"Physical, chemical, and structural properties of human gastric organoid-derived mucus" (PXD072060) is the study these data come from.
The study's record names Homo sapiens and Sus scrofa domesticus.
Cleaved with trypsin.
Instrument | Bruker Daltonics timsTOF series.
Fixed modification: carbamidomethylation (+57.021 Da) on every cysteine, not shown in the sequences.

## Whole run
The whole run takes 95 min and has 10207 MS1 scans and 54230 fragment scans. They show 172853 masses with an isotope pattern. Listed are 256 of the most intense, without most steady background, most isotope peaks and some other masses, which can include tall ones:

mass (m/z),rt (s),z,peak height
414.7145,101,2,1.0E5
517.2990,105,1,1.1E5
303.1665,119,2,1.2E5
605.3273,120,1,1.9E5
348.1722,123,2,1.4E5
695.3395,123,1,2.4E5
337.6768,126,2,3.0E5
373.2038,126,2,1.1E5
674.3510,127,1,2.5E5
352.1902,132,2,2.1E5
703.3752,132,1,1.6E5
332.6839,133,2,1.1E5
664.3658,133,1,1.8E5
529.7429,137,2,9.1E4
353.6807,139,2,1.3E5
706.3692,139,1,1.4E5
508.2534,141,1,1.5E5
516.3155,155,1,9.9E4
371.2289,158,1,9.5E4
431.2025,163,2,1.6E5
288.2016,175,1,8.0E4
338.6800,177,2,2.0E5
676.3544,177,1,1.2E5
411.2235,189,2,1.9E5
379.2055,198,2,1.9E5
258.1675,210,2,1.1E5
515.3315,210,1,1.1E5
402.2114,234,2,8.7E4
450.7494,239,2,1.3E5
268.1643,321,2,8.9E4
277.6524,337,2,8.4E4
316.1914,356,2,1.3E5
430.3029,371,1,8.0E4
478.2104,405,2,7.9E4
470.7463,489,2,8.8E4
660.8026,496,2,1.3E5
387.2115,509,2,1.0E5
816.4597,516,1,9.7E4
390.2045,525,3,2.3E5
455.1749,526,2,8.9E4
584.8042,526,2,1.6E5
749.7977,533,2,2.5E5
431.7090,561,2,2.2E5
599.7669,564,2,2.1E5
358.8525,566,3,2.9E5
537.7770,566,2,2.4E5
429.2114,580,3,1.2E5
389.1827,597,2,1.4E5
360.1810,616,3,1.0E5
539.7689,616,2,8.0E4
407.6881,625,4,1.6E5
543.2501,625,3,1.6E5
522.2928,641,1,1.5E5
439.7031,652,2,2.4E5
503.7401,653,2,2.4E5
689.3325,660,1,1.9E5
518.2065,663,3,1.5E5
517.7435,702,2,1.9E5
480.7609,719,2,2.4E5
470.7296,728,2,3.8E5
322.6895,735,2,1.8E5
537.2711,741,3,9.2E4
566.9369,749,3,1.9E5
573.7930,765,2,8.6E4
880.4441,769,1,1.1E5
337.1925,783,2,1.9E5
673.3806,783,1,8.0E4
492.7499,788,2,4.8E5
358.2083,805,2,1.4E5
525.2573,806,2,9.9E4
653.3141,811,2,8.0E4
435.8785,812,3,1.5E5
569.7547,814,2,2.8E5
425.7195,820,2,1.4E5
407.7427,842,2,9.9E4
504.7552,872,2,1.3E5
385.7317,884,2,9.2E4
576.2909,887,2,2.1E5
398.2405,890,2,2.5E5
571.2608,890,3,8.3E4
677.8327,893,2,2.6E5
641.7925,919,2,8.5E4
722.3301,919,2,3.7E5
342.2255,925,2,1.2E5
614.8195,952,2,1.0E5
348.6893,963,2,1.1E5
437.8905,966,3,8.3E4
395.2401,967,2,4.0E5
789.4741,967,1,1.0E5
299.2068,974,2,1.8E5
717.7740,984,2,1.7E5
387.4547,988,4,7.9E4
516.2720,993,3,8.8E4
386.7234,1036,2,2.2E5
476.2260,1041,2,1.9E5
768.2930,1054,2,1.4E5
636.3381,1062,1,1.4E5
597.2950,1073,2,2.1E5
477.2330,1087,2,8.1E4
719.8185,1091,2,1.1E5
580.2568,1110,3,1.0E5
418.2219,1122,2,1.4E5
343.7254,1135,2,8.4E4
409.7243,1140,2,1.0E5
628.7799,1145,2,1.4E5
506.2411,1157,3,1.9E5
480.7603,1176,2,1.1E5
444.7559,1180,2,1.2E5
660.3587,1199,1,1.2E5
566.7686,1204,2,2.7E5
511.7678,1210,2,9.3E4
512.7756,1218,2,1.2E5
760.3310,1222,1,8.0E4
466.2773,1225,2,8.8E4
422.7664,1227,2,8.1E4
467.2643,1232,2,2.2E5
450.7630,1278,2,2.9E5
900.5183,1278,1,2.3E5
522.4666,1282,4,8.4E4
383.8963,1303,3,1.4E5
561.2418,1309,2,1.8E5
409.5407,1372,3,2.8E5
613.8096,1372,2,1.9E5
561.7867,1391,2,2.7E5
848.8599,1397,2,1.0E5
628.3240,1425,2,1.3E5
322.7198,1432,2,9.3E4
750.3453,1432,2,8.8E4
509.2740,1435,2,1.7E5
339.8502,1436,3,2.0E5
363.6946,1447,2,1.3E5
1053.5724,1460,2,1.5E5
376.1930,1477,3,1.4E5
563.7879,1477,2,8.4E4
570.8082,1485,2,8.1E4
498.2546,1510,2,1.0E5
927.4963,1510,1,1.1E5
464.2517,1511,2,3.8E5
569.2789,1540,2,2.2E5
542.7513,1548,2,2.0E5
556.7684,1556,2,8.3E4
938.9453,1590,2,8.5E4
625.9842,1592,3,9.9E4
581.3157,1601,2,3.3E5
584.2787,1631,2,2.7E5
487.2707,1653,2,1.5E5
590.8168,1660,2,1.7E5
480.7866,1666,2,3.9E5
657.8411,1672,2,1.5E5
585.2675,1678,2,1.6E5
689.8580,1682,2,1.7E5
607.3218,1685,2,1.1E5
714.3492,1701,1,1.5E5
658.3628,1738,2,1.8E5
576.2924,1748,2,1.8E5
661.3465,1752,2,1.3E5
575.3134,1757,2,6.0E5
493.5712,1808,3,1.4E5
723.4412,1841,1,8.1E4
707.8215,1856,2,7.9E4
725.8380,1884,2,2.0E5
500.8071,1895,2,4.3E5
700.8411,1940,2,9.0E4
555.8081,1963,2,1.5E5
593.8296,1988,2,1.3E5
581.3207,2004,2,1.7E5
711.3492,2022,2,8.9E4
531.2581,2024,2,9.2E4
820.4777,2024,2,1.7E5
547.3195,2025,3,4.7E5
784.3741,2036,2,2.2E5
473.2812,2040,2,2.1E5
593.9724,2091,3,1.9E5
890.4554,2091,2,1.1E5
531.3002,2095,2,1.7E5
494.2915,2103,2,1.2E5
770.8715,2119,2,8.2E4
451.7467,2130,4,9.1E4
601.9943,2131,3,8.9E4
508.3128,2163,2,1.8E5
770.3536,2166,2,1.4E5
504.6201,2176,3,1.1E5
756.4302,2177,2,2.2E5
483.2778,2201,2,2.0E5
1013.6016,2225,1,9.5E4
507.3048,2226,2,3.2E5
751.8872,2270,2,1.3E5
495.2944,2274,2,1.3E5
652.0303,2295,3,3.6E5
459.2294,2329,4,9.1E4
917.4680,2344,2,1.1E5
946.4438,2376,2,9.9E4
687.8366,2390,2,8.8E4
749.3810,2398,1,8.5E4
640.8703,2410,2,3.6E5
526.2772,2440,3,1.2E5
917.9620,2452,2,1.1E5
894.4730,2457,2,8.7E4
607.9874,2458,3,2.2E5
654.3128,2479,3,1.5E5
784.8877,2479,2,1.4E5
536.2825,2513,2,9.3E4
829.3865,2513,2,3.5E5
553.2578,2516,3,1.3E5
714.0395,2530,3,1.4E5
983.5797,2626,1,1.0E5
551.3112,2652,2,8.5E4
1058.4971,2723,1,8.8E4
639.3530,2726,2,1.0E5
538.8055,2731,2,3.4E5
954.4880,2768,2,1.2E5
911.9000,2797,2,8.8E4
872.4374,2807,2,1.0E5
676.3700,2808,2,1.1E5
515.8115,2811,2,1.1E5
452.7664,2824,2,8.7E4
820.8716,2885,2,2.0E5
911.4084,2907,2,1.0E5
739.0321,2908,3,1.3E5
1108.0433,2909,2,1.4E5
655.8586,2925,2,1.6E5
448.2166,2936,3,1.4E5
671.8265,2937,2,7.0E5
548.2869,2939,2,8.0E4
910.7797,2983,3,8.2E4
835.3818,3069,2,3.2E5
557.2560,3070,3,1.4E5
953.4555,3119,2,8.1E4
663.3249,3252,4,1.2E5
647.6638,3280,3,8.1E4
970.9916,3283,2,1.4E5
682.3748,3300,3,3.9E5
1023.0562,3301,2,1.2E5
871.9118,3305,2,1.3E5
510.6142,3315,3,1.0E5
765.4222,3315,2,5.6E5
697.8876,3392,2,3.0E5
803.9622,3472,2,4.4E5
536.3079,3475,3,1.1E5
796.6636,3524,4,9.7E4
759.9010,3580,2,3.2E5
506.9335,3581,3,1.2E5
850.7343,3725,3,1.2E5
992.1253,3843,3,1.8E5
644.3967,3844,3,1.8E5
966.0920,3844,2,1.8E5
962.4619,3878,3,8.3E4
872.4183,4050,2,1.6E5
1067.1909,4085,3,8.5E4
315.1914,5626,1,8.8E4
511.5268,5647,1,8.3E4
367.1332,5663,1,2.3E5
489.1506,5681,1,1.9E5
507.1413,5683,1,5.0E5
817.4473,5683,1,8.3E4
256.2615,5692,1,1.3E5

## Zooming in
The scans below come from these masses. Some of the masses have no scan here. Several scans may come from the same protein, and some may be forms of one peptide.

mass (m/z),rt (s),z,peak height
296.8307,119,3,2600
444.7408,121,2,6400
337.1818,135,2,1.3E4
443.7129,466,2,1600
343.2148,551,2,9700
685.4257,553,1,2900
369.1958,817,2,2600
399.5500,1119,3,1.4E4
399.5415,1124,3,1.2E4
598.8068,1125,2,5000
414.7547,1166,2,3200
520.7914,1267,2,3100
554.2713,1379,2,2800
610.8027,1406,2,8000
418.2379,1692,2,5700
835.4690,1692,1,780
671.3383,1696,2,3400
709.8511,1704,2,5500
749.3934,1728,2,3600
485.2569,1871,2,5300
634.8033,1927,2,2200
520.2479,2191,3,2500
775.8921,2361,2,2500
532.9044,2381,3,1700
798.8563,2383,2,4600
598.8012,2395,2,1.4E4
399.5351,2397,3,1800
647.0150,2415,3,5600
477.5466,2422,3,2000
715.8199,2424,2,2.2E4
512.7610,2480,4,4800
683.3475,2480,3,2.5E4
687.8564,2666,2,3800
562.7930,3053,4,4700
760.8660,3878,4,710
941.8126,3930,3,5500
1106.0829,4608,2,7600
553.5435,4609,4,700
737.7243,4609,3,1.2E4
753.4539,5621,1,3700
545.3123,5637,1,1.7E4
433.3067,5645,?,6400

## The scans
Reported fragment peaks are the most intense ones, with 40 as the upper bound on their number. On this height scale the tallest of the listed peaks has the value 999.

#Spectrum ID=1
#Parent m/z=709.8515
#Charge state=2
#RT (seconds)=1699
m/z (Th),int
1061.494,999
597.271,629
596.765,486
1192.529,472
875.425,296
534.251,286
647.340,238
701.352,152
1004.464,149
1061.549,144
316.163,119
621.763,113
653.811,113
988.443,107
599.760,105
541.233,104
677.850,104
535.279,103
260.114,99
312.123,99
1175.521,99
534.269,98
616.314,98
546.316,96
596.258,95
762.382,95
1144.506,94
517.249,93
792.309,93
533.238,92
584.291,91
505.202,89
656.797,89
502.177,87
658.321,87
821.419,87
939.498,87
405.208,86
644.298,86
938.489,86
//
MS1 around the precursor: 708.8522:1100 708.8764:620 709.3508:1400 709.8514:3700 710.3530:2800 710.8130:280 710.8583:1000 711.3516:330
Fragment ions: 1061.494 [y9]; 597.271 [y10 2+ iso1]; 596.765 [y10 2+]; 1192.529 [y10]; 875.425 [y7]; 534.251 [y4]; 647.340 [y5]; 1004.464 [y8]; 1175.521 [y10-NH3]; 658.321 [b6]; 405.208 [y3]; 644.298 [y11-H2O 2+]
Sequence: LLMGENNLETER (confidence 0.99)
Source protein: Beta-1,3-galactosyl-O-glycosyl-glycoprotein beta-1,6-N-acetylglucosaminyltransferase (GCNT1, Q02742)

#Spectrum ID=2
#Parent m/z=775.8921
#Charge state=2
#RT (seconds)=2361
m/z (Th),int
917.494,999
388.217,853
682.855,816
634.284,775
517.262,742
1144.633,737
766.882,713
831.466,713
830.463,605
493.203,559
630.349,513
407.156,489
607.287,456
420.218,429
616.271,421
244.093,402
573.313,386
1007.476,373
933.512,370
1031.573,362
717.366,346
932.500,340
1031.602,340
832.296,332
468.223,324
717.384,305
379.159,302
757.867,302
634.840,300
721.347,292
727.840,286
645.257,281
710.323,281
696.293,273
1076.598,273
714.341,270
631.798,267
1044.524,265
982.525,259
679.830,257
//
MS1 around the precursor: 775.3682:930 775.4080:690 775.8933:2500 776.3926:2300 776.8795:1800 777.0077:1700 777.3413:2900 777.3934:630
Fragment ions: 917.494 [y9]; 388.217 [y4]; 682.855 [y14 2+]; 634.284 [b7]; 517.262 [y5]; 1144.633 [y12]; 766.882 [precursor-H2O 2+]; 830.463 [y8]; 630.349 [y6]; 407.156 [b4]; 616.271 [b7-H2O]; 244.093 [b3]; 717.384 [y7]; 379.159 [a4]
Sequence: DAGYGGLSLSIEGPSK (confidence 0.99)
Source protein: Filamin-A (FLNA, P21333)

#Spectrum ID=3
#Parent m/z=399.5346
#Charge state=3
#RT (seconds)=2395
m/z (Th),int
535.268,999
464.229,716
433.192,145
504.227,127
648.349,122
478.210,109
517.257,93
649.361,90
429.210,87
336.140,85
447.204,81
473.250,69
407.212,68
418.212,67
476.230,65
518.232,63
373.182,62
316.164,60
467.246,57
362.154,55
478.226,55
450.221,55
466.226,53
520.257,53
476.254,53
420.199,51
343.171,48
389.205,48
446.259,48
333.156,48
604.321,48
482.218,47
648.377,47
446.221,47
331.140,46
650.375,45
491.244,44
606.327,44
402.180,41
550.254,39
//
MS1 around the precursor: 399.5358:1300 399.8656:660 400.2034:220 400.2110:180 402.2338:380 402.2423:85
Fragment ions: 535.268 [y5]; 464.229 [y4]; 648.349 [y6]; 478.210 [b5]; 517.257 [y5-H2O]; 336.140 [b3]; 447.204 [y4-NH3]; 407.212 [y3]; 518.232 [y5-NH3]; 316.164 [y6-NH3 2+]; 450.221 [a5]; 446.221 [y4-H2O]
Sequence: FGMAAALAGTMR (confidence 0.99)
Source protein: Very long-chain specific acyl-CoA dehydrogenase, mitochondrial (ACADVL, P49748)

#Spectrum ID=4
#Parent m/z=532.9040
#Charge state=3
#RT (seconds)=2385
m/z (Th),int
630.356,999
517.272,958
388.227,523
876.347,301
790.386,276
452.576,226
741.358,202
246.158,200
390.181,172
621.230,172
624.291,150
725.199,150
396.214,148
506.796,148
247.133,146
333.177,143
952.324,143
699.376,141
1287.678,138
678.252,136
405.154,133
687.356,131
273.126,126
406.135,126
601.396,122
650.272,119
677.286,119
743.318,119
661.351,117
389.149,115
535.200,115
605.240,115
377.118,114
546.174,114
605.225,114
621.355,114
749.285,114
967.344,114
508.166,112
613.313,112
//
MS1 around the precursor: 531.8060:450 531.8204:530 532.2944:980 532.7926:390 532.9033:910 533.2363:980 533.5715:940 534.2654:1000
Fragment ions: 630.356 [y6]; 517.272 [y5]; 388.227 [y4]; 790.386 [y7]; 246.158 [y2]; 621.230 [b5]; 405.154 [b3]; 389.149 [internal LCD]; 967.344 [b7]
Sequence: MLCDTWCIEAAAR (confidence 0.99)
Source protein: Very long-chain specific acyl-CoA dehydrogenase, mitochondrial (ACADVL, P49748)

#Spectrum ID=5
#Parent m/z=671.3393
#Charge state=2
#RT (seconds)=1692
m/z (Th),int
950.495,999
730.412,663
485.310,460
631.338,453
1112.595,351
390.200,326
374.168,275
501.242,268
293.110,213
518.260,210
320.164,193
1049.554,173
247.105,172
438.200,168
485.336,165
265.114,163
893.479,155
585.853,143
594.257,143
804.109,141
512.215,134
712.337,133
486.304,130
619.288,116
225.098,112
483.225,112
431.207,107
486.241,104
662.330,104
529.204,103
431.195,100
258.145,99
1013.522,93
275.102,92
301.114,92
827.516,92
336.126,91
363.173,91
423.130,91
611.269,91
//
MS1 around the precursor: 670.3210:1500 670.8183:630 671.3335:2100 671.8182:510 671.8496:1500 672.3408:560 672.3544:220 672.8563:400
Fragment ions: 950.495 [y8]; 730.412 [y6]; 631.338 [y5]; 390.200 [y3]; 374.168 [b3-H2O]; 293.110 [b2]; 518.260 [y4]; 320.164 [internal YVG]; 1049.554 [y9]; 265.114 [a2]; 893.479 [y7]; 594.257 [b5-H2O]; 483.225 [internal YVGY]; 662.330 [precursor-H2O 2+]; 431.195 [b4-H2O]; 258.145 [y2-H2O]; 275.102 [b2-H2O]
Sequence: EYVGYVLQNEK (confidence 0.99)
Source protein: Beta-1,3-galactosyl-O-glycosyl-glycoprotein beta-1,6-N-acetylglucosaminyltransferase (GCNT1, Q02742)

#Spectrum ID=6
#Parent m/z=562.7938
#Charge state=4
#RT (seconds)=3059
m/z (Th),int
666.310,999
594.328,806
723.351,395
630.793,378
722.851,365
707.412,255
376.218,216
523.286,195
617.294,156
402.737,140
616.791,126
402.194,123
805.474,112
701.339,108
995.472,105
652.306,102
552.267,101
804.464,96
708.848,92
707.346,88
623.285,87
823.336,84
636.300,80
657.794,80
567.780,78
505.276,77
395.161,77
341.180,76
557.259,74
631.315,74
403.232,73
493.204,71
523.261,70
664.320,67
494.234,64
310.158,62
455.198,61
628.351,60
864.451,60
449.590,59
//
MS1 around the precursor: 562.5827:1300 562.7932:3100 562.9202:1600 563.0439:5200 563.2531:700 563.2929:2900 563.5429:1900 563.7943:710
Fragment ions: 594.328 [b7]; 723.351 [y13 2+ iso1]; 722.851 [y13 2+]; 707.412 [b8]; 523.286 [y5]; 804.464 [b9]; 505.276 [y5-H2O]
Sequence: AAAVPPSLPHPCKNGDLAAFSK (confidence 0.35); or another sequence or form (confidence 0.65)
Source protein: Cortactin (A0A8D1VML2, Sus scrofa), if the peptide is right

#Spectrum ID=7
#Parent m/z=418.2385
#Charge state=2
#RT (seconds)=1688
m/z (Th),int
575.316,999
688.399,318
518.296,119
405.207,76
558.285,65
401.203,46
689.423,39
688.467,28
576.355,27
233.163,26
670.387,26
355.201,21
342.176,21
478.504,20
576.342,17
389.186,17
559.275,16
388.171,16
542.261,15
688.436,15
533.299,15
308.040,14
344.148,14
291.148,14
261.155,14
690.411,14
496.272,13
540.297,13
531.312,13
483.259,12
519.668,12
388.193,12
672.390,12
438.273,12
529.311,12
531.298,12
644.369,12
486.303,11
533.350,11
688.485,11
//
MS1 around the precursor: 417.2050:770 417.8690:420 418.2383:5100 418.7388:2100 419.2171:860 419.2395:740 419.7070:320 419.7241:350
Fragment ions: 575.316 [y5]; 688.399 [y6]; 518.296 [y4]; 405.207 [y3]; 558.285 [y5-NH3]; 401.203 [internal GLTE]; 233.163 [a2]; 670.387 [y6-H2O]; 261.155 [b2]
Sequence: FLGLTER (confidence 0.75); or another sequence or form (confidence 0.25)

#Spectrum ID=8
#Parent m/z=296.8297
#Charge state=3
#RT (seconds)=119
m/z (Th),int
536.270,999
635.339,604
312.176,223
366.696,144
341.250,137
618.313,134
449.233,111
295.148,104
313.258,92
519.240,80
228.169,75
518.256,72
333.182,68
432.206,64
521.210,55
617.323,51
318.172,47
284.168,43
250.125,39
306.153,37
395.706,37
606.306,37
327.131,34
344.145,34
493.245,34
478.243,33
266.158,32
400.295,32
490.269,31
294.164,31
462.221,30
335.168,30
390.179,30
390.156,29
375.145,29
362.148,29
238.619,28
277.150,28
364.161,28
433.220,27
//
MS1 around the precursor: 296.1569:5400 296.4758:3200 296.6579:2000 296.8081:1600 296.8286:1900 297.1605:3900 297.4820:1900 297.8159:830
Fragment ions: 536.270 [y4]; 635.339 [y5]; 312.176 [y2]; 366.696 [y6 2+]; 618.313 [y5-NH3]; 449.233 [y3]; 295.148 [y2-NH3]; 519.240 [y4-NH3]; 518.256 [y4-H2O]; 432.206 [y3-NH3]; 617.323 [y5-H2O]; 318.172 [y5 2+]; 294.164 [y2-H2O]
Sequence: VGPVSHHR (confidence 0.90)
Source protein: Dolichyl-diphosphooligosaccharide--protein glycosyltransferase 48 kDa subunit (DDOST, P39656)

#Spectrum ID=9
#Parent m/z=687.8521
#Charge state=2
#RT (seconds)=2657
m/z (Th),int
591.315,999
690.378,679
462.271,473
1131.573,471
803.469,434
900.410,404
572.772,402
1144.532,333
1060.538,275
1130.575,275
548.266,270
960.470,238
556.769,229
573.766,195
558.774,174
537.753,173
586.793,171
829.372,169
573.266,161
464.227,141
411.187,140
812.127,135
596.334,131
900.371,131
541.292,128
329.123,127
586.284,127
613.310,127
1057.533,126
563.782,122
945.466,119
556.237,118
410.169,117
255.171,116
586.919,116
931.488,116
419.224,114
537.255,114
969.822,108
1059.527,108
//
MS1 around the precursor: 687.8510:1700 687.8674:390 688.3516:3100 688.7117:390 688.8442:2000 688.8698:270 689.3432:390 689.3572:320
Fragment ions: 572.772 [b10 2+]; 1144.532 [b10]; 1130.575 [y10]; 613.310 [b11-H2O 2+]; 537.255 [b9 2+]; 1059.527 [y9]
Sequence: MLAEDELRDAVL (confidence 0.50); or another sequence or form (confidence 0.50)
Source protein: ADP-ribosylation factor 1 (ARF1, P84077) (or a close relative), if the peptide is right

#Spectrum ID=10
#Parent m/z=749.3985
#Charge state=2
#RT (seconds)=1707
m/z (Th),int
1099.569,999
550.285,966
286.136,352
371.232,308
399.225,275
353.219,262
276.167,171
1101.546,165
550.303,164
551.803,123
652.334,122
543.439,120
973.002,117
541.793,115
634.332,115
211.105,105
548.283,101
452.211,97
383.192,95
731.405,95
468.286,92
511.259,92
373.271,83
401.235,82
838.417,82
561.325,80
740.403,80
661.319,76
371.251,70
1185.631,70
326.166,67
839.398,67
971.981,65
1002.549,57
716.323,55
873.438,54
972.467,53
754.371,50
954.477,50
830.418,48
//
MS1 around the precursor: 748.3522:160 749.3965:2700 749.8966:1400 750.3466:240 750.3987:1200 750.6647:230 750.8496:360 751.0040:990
Fragment ions: no assignments
Sequence: unidentified

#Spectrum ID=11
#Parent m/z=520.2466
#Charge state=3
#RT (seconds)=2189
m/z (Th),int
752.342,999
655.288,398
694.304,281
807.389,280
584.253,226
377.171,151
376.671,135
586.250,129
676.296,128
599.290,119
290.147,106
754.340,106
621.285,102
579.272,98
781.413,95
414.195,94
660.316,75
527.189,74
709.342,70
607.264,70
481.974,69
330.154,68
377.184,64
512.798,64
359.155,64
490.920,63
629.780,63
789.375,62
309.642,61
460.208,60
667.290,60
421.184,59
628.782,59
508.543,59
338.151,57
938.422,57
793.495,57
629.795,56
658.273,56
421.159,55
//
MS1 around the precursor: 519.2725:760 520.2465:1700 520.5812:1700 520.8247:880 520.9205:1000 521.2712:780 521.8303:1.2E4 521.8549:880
Fragment ions: 752.342 [y6]; 655.288 [y5]; 694.304 [b6]; 807.389 [b7]; 584.253 [y4]; 376.671 [y6 2+]; 676.296 [b6-H2O]; 290.147 [y2]; 607.264 [b5]; 789.375 [b7-H2O]; 460.208 [b4]; 421.184 [y3]
Sequence: KSEDFSLPAYMDR (confidence 0.99)
Source protein: Cytochrome c oxidase subunit 4 isoform 1, mitochondrial (COX4I1, P13073)

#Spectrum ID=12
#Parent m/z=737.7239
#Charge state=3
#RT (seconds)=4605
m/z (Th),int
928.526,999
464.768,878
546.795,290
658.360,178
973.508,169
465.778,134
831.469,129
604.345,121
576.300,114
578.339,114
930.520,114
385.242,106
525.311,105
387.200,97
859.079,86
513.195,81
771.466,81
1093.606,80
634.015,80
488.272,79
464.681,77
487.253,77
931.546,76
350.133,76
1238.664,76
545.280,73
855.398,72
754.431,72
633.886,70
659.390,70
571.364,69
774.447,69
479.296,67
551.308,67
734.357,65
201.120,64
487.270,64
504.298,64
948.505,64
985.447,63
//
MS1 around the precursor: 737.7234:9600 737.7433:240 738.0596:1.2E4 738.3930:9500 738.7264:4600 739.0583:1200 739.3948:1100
Fragment ions: 928.526 [y9]; 464.768 [y9 2+]; 658.360 [b6]; 973.508 [b9]; 831.469 [y8]; 604.345 [y5]; 385.242 [b4]; 387.200 [y3-NH3]; 513.195 [internal SDFY]; 350.133 [internal SDF]; 1238.664 [y11]; 545.280 [b5]; 774.447 [y7]
Sequence: ATLVCLISDFYPGAVTVAWK (confidence 0.90)
Source protein: Immunoglobulin lambda-1 light chain (P0DOX8) (or a close relative)

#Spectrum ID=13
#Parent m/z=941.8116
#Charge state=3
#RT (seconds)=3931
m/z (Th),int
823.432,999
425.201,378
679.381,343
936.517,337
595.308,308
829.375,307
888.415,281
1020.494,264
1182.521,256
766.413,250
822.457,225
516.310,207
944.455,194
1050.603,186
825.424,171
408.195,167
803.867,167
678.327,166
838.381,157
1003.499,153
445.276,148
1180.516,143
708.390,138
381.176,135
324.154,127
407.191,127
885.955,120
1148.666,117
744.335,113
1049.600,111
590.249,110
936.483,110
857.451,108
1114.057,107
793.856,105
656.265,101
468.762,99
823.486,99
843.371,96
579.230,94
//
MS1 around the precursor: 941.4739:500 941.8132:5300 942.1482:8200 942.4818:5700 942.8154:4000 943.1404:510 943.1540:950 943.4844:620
Fragment ions: 823.432 [y8]; 425.201 [internal PPET]; 679.381 [y6]; 936.517 [y9]; 595.308 [internal PPETAV]; 1020.494 [b9]; 766.413 [y7]; 822.457 [y16 2+]; 516.310 [y5]; 445.276 [y4]; 1180.516 [b10]; 324.154 [internal PPE]; 1148.666 [y11]; 744.335 [b7]; 1049.600 [y10]; 468.762 [y9 2+]
Sequence: EGILSDEIYCPPETAVLLGSYAVQAK (confidence 0.90)
Source protein: Ezrin (EZR, P15311)

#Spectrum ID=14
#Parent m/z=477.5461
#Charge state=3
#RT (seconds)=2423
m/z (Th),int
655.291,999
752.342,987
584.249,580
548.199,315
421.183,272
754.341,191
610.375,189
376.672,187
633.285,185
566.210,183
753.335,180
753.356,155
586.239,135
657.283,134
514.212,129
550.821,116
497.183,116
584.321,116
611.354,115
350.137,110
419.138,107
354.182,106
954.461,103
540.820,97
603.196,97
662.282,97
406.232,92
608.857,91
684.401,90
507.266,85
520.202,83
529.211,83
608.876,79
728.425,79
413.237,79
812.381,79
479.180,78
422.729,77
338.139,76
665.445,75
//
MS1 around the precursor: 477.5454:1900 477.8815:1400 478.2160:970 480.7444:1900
Compared with scan 11, the neutral mass is about 128.10 Da lighter. The peaks in common include that scan's y3, y4, y5, y6 and y6 2+. Shifted by that mass: scan 11's b6 to 566.210 (b5 here).
Fragment ions: 655.291 [y5]; 752.342 [y6]; 584.249 [y4]; 548.199 [b5-H2O]; 421.183 [y3]; 376.672 [y6 2+]; 566.210 [b5]; 350.137 [internal DFS]; 479.180 [b4]
Sequence: SEDFSLPAYMDR (confidence 0.99)
Source protein: Cytochrome c oxidase subunit 4 isoform 1, mitochondrial (COX4I1, P13073)

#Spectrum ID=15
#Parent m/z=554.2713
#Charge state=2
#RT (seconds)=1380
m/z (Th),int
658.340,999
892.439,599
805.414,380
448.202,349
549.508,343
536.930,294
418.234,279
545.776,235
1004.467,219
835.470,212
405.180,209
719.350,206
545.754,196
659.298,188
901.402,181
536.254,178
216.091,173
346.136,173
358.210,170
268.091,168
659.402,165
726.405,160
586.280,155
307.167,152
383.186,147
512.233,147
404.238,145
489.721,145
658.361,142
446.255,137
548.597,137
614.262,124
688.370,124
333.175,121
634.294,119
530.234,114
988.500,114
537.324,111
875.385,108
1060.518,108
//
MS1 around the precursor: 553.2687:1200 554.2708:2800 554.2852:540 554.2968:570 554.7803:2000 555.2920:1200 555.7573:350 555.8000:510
Fragment ions: 658.340 [y6]; 892.439 [y8]; 805.414 [y7]; 448.202 [y4]; 545.754 [precursor-NH3 2+]; 358.210 [internal FPL]; 512.233 [internal PLDAD]; 333.175 [y3]
Sequence: NTSFPLDADK (confidence 0.99)
Source protein: Phospholipid-transporting ATPase IC (ATP8B1, O43520)

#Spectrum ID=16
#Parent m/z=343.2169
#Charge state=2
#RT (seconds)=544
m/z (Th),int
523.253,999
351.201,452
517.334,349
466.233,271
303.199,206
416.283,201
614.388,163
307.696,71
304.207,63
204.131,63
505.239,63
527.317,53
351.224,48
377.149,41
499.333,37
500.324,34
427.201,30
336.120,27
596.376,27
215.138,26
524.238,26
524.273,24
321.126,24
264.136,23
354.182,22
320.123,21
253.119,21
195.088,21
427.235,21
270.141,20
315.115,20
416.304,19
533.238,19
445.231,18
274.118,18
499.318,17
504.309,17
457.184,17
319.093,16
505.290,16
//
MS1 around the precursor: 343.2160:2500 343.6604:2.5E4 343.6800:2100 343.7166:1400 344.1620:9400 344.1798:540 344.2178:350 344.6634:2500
Fragment ions: 517.334 [y5]; 303.199 [y3]; 416.283 [y4]; 614.388 [y6]; 307.696 [y6 2+]; 204.131 [y2]; 596.376 [y6-H2O]; 270.141 [b3]; 499.318 [y5-H2O]
Sequence: APTIVGK (confidence 0.99)
Source protein: Dolichyl-diphosphooligosaccharide--protein glycosyltransferase 48 kDa subunit (DDOST, P39656)

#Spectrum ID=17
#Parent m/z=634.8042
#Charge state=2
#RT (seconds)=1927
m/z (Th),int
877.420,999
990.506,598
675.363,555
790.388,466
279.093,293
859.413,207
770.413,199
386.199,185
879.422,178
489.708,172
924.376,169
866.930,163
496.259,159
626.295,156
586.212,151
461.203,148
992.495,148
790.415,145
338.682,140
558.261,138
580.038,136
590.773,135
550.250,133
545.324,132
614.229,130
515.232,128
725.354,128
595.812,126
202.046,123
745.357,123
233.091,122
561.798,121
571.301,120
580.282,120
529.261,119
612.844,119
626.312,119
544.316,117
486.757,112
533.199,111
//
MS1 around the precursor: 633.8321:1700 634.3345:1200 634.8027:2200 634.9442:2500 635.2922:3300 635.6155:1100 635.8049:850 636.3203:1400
Fragment ions: 877.420 [y8]; 990.506 [y9]; 675.363 [y6]; 790.388 [y7]; 279.093 [b2]; 859.413 [y8-H2O]; 924.376 [b8]; 626.295 [precursor-NH3 2+]; 461.203 [b4-H2O]; 544.316 [y5]; 486.757 [y9-H2O 2+]
Sequence: YDLSDMQAVAR (confidence 0.99)
Source protein: Beta-1,3-galactosyl-O-glycosyl-glycoprotein beta-1,6-N-acetylglucosaminyltransferase (GCNT1, Q02742)

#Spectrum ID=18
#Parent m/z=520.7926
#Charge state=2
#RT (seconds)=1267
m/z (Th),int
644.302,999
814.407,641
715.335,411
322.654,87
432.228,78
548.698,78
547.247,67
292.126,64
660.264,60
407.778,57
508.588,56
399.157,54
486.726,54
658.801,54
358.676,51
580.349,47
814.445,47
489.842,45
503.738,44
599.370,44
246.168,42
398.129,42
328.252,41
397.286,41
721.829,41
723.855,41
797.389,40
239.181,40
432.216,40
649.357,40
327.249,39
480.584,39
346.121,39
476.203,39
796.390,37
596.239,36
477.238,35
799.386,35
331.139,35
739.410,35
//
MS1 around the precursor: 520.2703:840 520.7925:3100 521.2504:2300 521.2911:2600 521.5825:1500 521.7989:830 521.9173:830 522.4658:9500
Fragment ions: 644.302 [y6]; 814.407 [y8]; 715.335 [y7]; 322.654 [y6 2+]; 547.247 [y5]; 397.286 [b4]; 432.216 [y4]; 796.390 [y8-H2O]
Sequence: LIVAPDADAR (confidence 0.99)
Source protein: Zinc transporter 7 (SLC30A7, Q8NEW0)

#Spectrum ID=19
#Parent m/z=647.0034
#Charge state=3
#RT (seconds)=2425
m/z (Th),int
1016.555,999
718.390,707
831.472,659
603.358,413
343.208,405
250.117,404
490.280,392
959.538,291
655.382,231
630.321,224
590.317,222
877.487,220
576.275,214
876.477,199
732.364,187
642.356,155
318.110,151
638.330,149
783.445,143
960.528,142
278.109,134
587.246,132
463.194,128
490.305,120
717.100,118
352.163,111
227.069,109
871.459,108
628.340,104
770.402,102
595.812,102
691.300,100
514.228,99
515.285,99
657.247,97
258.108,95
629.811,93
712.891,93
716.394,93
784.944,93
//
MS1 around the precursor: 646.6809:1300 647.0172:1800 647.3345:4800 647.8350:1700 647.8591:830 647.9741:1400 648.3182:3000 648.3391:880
Fragment ions: 655.382 [y6]; 876.477 [y17 2+]; 783.445 [y15 2+]; 770.402 [y7]
Sequence: DAGEGLLAVQITDPEGKPK with an M+1 precursor (confidence 0.60); or another sequence or form (confidence 0.40)
Source protein: Filamin-A (FLNA, P21333), if the peptide is right

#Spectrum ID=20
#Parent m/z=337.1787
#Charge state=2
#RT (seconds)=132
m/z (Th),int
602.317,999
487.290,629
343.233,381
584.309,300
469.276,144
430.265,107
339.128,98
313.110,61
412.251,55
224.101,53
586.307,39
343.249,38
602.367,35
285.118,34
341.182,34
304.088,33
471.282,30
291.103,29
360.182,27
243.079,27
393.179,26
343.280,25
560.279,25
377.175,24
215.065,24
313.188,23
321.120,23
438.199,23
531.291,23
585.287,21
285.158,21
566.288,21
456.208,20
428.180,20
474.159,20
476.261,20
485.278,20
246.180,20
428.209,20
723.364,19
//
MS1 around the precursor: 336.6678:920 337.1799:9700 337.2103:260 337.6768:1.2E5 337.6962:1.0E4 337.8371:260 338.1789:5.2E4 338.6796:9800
Fragment ions: 602.317 [y6]; 487.290 [y5]; 343.233 [y3]; 584.309 [y6-H2O]; 469.276 [y5-H2O]; 430.265 [y4]; 313.110 [b4-H2O]; 412.251 [y4-H2O]; 341.182 [internal GSPV]; 585.287 [y6-NH3]; 428.180 [b5]; 246.180 [y2]
Sequence: ADGSPVK (confidence 0.99)
Source protein: Immunoglobulin lambda-1 light chain (P0DOX8) (or a close relative)

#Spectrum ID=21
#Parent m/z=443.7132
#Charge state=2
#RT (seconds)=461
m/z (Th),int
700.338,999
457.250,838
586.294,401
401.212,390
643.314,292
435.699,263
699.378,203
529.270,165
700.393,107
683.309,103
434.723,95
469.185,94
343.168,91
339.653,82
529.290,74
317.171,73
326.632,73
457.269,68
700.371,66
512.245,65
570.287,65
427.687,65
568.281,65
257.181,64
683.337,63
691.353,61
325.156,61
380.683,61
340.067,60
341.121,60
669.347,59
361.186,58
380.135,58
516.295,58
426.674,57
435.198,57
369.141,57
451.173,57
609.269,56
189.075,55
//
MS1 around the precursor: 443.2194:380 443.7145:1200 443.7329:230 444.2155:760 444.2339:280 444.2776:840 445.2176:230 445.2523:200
Fragment ions: 700.338 [y6]; 401.212 [y3]; 643.314 [y5]; 529.270 [y4]; 683.309 [y6-NH3]; 469.185 [b4-NH3]; 512.245 [y4-NH3]; 341.121 [b3-NH3]; 435.198 [precursor-NH3 2+]
Sequence: WGNQPER (confidence 0.99)
Source protein: NADH-ubiquinone oxidoreductase chain 4 (MT-ND4, P03905)

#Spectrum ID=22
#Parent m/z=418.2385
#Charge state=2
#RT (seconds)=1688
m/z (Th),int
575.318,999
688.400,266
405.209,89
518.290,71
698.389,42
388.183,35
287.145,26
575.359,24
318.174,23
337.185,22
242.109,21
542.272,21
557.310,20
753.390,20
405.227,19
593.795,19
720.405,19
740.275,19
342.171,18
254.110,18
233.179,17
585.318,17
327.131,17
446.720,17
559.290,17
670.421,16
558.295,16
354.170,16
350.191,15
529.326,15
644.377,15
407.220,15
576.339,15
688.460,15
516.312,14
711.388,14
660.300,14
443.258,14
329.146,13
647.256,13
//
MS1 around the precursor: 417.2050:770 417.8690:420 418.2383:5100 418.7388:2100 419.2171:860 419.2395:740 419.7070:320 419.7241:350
Fragment ions: 575.318 [y5]; 688.400 [y6]; 405.209 [y3]; 518.290 [y4]; 388.183 [y3-NH3]; 557.310 [y5-H2O]; 558.295 [y5-NH3]
Sequence: FLGLTER (confidence 0.85); or another sequence or form (confidence 0.15)

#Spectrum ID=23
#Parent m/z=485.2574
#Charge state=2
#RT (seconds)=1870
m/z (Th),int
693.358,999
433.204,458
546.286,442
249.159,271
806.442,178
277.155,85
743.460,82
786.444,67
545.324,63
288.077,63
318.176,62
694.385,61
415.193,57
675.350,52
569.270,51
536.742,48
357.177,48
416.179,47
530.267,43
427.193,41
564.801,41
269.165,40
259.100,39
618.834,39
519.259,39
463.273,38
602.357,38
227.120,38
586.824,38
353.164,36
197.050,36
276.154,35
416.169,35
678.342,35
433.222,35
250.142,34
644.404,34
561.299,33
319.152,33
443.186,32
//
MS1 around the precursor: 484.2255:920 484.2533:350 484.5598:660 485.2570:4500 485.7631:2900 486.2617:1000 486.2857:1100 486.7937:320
Fragment ions: 693.358 [y5]; 433.204 [y3]; 546.286 [y4]; 249.159 [a2]; 277.155 [b2]; 415.193 [y3-H2O]; 675.350 [y5-H2O]; 416.179 [y3-NH3]
Sequence: IYFLEER (confidence 0.60); or another sequence or form (confidence 0.40)
Source protein: CDK5 regulatory subunit-associated protein 2 (CDK5RAP2, Q96SN8) (or a close relative), if the peptide is right

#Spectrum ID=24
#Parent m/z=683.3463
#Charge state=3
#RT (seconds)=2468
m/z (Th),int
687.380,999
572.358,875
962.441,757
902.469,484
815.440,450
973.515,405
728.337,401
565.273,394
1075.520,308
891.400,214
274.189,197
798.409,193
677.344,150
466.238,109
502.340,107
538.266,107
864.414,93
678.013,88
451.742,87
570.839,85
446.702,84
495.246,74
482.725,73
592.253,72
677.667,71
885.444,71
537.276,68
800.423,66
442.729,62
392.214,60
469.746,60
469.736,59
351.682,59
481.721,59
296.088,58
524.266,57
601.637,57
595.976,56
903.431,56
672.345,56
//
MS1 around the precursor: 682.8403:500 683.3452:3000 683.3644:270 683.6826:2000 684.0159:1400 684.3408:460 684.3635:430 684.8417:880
Fragment ions: 962.441 [b9]; 973.515 [y8]; 1075.520 [b10]; 891.400 [b8]; 274.189 [y2]; 677.344 [precursor-H2O 3+]; 538.266 [b10 2+]; 677.667 [precursor-NH3 3+]; 481.721 [b9 2+]
Sequence: ASWTHNGHALDSQRVNVR (confidence 0.60); or another sequence or form (confidence 0.40)
Source protein: Myosin-binding protein H (A0A8D1W4V3, Sus scrofa), if the peptide is right

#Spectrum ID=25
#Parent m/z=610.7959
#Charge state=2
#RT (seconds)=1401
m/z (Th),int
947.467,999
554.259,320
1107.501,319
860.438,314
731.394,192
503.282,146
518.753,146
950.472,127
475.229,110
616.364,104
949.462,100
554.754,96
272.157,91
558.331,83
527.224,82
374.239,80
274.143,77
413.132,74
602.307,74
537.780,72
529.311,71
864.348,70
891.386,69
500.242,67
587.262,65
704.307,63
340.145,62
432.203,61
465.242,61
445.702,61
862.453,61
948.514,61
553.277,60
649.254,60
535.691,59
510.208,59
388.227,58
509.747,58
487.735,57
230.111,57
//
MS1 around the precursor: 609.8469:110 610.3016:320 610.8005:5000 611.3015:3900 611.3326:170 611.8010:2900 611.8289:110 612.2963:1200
Fragment ions: 947.467 [y9]; 554.259 [y10 2+]; 1107.501 [y10]; 860.438 [y8]; 731.394 [y7]; 503.282 [y5]; 616.364 [y6]; 374.239 [y4]
Sequence: ICSEDLEGAVK (confidence 0.99)
Source protein: Endosome/lysosome-associated apoptosis and autophagy regulator 1 (ELAPOR1, Q6UXG2)

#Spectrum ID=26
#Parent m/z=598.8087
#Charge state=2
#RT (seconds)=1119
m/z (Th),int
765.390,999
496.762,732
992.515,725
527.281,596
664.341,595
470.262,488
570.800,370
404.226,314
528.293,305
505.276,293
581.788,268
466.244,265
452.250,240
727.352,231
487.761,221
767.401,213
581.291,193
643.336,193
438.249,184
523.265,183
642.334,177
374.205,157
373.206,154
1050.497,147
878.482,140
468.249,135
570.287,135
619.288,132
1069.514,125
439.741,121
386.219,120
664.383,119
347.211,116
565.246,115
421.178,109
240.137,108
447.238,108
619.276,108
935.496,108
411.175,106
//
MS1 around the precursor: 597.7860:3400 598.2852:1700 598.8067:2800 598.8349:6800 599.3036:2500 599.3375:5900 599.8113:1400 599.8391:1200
Fragment ions: 765.390 [y7]; 496.762 [y10 2+]; 992.515 [y10]; 527.281 [y5]; 664.341 [y6]; 470.262 [y4]; 452.250 [y4-H2O]; 727.352 [b8]; 487.761 [y10-H2O 2+]; 373.206 [y3]; 1050.497 [b11]; 878.482 [y8]; 468.249 [y9 2+]; 439.741 [y8 2+]; 935.496 [y9]
Sequence: GFGGITHGPPEK (confidence 0.99)
Source protein: Very long-chain specific acyl-CoA dehydrogenase, mitochondrial (ACADVL, P49748)

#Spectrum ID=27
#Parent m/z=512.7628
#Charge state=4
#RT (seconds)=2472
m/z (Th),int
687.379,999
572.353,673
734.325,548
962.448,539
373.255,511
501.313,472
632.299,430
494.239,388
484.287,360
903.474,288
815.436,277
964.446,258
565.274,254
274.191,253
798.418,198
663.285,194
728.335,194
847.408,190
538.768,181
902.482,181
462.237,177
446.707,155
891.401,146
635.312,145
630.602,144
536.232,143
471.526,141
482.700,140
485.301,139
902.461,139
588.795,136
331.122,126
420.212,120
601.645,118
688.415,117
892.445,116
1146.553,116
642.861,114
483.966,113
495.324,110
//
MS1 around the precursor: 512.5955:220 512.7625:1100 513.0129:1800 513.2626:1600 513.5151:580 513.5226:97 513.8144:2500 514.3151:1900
Fragment ions: 274.191 [y2]; 891.401 [b8]
Sequence: ASWTHNGHALDSQRVNVR (confidence 0.60); or another sequence or form (confidence 0.40)
Source protein: Myosin-binding protein H (A0A8D1W4V3, Sus scrofa), if the peptide is right

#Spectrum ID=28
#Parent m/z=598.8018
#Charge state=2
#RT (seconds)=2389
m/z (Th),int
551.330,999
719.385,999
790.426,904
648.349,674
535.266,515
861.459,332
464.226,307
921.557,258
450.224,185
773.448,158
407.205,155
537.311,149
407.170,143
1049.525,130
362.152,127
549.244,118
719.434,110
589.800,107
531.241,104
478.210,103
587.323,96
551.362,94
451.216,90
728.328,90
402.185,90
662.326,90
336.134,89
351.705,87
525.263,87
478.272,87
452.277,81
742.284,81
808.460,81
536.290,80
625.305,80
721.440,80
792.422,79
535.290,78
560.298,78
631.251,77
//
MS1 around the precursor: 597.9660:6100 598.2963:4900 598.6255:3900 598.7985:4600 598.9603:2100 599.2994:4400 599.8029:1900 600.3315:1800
The same neutral mass as scan 3, at another charge and at about the same time. The peaks in common include that scan's b3, b5, y3, y4, y5 and y6.
Fragment ions: 719.385 [y7]; 790.426 [y8]; 648.349 [y6]; 535.266 [y5]; 861.459 [y9]; 464.226 [y4]; 407.205 [y3]; 407.170 [b4]; 1049.525 [y11]; 549.244 [b6]; 589.800 [precursor-H2O 2+]; 531.241 [b6-H2O]; 478.210 [b5]; 662.326 [b7]; 336.134 [b3]; 525.263 [y11 2+]
Sequence: FGMAAALAGTMR (confidence 0.99)
Source protein: Very long-chain specific acyl-CoA dehydrogenase, mitochondrial (ACADVL, P49748)

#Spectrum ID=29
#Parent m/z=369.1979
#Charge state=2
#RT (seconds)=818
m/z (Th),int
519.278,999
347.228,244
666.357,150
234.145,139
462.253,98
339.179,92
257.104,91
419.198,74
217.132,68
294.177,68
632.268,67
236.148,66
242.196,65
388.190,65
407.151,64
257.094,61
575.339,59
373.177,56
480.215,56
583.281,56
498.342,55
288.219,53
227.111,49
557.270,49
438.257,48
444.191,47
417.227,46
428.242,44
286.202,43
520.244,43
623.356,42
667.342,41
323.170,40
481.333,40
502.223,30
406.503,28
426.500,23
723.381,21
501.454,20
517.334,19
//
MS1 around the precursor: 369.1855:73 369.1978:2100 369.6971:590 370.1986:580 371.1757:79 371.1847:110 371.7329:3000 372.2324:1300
Fragment ions: 519.278 [y5]; 347.228 [y3]; 666.357 [y6]; 234.145 [y2]; 462.253 [y4]
Sequence: AFGDLSK (confidence 0.99)
Source protein: Polypeptide N-acetylgalactosaminyltransferase 3 (GALNT3, Q14435)

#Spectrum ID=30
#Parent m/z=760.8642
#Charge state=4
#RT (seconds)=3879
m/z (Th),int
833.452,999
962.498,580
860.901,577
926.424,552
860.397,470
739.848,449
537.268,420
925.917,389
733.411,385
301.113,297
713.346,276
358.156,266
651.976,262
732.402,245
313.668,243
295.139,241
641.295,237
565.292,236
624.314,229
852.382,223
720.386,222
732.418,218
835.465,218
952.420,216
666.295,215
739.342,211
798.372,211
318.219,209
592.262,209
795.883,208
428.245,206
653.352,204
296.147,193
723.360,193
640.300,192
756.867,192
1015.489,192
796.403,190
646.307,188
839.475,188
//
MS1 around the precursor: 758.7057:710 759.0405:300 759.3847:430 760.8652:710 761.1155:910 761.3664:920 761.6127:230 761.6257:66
Fragment ions: 833.452 [y7]; 962.498 [y8]; 860.901 [b15 2+ iso1]; 926.424 [b16 2+ iso1]; 860.397 [b15 2+]; 537.268 [y9-H2O 2+]; 925.917 [b16 2+]; 301.113 [internal NDA]; 732.402 [y6]; 295.139 [b2]; 739.342 [b13 2+]; 795.883 [b14 2+]; 428.245 [y4-NH3]; 646.307 [b11 2+]
Sequence: FFEEVNDPAKNDALEMVEETTWQGLK (confidence 0.90)
Source protein: Very long-chain specific acyl-CoA dehydrogenase, mitochondrial (ACADVL, P49748)

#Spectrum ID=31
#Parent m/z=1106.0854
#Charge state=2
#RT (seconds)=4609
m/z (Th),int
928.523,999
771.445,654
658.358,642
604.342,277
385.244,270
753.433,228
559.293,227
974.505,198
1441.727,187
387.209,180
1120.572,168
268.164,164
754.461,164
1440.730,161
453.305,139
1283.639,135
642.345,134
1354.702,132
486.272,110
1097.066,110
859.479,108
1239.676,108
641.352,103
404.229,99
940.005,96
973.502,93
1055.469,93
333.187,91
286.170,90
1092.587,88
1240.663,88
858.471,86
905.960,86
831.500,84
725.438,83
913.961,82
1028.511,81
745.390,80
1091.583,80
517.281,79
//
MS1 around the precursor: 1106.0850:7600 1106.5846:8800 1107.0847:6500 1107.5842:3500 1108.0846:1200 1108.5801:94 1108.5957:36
Same neutral mass as scan 12, at another charge and at about the same time. Recurring here: that scan's b4, b6, b9, y5 and y9.
Fragment ions: 928.523 [y9]; 771.445 [b7]; 658.358 [b6]; 604.342 [y5]; 385.244 [b4]; 753.433 [b7-H2O]; 1441.727 [y13 iso1]; 387.209 [y3-NH3]; 1120.572 [b10]; 268.164 [b3-H2O]; 1440.730 [y13]; 1283.639 [b11]; 486.272 [y4-NH3]; 1097.066 [precursor-H2O 2+]; 404.229 [y3]; 973.502 [b9]; 333.187 [y2]; 1092.587 [y10 iso1]; 858.471 [b8]; 913.961 [y16 2+]; 1091.583 [y10]
Sequence: ATLVCLISDFYPGAVTVAWK (confidence 0.99)
Source protein: Immunoglobulin lambda-1 light chain (P0DOX8) (or a close relative)

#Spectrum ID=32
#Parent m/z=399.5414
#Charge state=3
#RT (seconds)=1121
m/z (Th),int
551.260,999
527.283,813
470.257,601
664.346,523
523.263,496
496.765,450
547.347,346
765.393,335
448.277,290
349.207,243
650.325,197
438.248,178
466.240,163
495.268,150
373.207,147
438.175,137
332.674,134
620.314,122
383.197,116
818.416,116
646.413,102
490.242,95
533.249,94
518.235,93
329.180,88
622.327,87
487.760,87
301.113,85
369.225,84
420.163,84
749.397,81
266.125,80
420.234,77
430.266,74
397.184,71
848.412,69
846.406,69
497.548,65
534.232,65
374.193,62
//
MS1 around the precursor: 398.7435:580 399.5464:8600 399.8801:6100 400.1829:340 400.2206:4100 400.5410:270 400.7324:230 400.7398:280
The same neutral mass as scan 26, at another charge and at about the same time. Shared peaks include scan 26's y3, y4, y5, y6, y7 and y10 2+.
Fragment ions: 527.283 [y5]; 470.257 [y4]; 664.346 [y6]; 496.765 [y10 2+]; 765.393 [y7]; 373.207 [y3]; 332.674 [y6 2+]; 383.197 [y7 2+]; 329.180 [internal GGIT]; 487.760 [y10-H2O 2+]; 374.193 [y7-H2O 2+]
Sequence: GFGGITHGPPEK (confidence 0.99)
Source protein: Very long-chain specific acyl-CoA dehydrogenase, mitochondrial (ACADVL, P49748)
Another precursor seems to contribute: HQDGLVVVTTK [z=3] - 266.125 [b2]; 349.207 [y3]; 438.175 [b4]; 448.277 [y4]; 547.347 [y5]; 551.260 [b5]; 646.413 [y6]; 650.325 [b6]; 749.397 [b7]

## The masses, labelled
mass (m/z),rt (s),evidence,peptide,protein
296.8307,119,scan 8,VGPVSHHR,DDOST
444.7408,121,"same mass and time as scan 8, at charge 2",VGPVSHHR,DDOST
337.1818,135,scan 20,ADGSPVK,Immunoglobulin lambda-1 light chain (P0DOX8) (or a close relative)
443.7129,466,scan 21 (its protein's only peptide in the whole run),WGNQPER,MT-ND4 (rests on one peptide)
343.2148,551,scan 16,APTIVGK,DDOST
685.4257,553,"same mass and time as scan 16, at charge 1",APTIVGK,DDOST
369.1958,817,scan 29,AFGDLSK,GALNT3
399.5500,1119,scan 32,GFGGITHGPPEK,ACADVL
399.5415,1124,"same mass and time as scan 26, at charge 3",GFGGITHGPPEK,ACADVL
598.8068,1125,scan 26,GFGGITHGPPEK,ACADVL
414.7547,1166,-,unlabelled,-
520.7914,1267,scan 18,LIVAPDADAR,SLC30A7
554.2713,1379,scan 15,NTSFPLDADK,ATP8B1
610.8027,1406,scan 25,ICSEDLEGAVK,ELAPOR1
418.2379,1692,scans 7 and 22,FLGLTER,-
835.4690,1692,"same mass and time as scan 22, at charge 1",FLGLTER,-
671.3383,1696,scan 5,EYVGYVLQNEK,GCNT1
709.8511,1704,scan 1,LLMGENNLETER,GCNT1
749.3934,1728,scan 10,unlabelled,-
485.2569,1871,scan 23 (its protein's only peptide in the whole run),IYFLEER (uncertain),"CDK5RAP2 (or a close relative), if the peptide is right (rests on one peptide)"
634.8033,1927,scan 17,YDLSDMQAVAR,GCNT1
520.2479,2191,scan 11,KSEDFSLPAYMDR,COX4I1
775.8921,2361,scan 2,DAGYGGLSLSIEGPSK,FLNA
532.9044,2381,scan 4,MLCDTWCIEAAAR,ACADVL
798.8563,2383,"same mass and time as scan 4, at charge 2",MLCDTWCIEAAAR,ACADVL
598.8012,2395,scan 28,FGMAAALAGTMR,ACADVL
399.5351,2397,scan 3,FGMAAALAGTMR,ACADVL
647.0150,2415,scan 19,DAGEGLLAVQITDPEGKPK with an M+1 precursor (uncertain),"FLNA, if the peptide is right"
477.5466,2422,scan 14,SEDFSLPAYMDR,COX4I1
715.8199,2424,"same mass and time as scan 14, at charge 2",SEDFSLPAYMDR,COX4I1
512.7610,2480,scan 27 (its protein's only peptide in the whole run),ASWTHNGHALDSQRVNVR (uncertain),"Myosin-binding protein H (A0A8D1W4V3), if the peptide is right (rests on one peptide)"
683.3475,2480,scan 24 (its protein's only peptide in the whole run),ASWTHNGHALDSQRVNVR (uncertain),"Myosin-binding protein H (A0A8D1W4V3), if the peptide is right (rests on one peptide)"
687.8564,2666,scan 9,MLAEDELRDAVL (uncertain),"ARF1 (or a close relative), if the peptide is right"
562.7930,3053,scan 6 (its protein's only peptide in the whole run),AAAVPPSLPHPCKNGDLAAFSK (only a guess),"Cortactin (A0A8D1VML2), if the peptide is right (rests on one peptide)"
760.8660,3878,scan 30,FFEEVNDPAKNDALEMVEETTWQGLK,ACADVL
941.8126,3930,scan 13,EGILSDEIYCPPETAVLLGSYAVQAK,EZR
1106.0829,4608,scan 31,ATLVCLISDFYPGAVTVAWK,Immunoglobulin lambda-1 light chain (P0DOX8) (or a close relative)
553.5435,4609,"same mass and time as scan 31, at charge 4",ATLVCLISDFYPGAVTVAWK,Immunoglobulin lambda-1 light chain (P0DOX8) (or a close relative)
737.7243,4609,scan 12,ATLVCLISDFYPGAVTVAWK,Immunoglobulin lambda-1 light chain (P0DOX8) (or a close relative)
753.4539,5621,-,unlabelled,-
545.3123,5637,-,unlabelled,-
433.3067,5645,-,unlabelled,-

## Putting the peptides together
- Scans 1, 5 and 17: 3 peptides of Beta-1,3-galactosyl-O-glycosyl-glycoprotein beta-1,6-N-acetylglucosaminyltransferase (GCNT1, Q02742). These scans cover residues 235-246, 294-304 and 342-352 of its 428 residues.
- Scans 3, 4, 26, 28, 30 and 32: 4 peptides of Very long-chain specific acyl-CoA dehydrogenase, mitochondrial (ACADVL, P49748). These scans cover residues 112-137, 287-298, 342-353 and 601-613 of its 655 residues.
- Scans 8 and 16: 2 peptides of Dolichyl-diphosphooligosaccharide--protein glycosyltransferase 48 kDa subunit (DDOST, P39656). These scans cover residues 183-189 and 308-315 of its 456 residues.
- Scans 11 and 14: 2 peptides of Cytochrome c oxidase subunit 4 isoform 1, mitochondrial (COX4I1, P13073). These scans cover residues 29-41 of its 169 residues.
- Scans 12, 20 and 31: 2 peptides of Immunoglobulin lambda-1 light chain (P0DOX8). These scans cover residues 134-160 of its 216 residues. Each could also come from a close relative.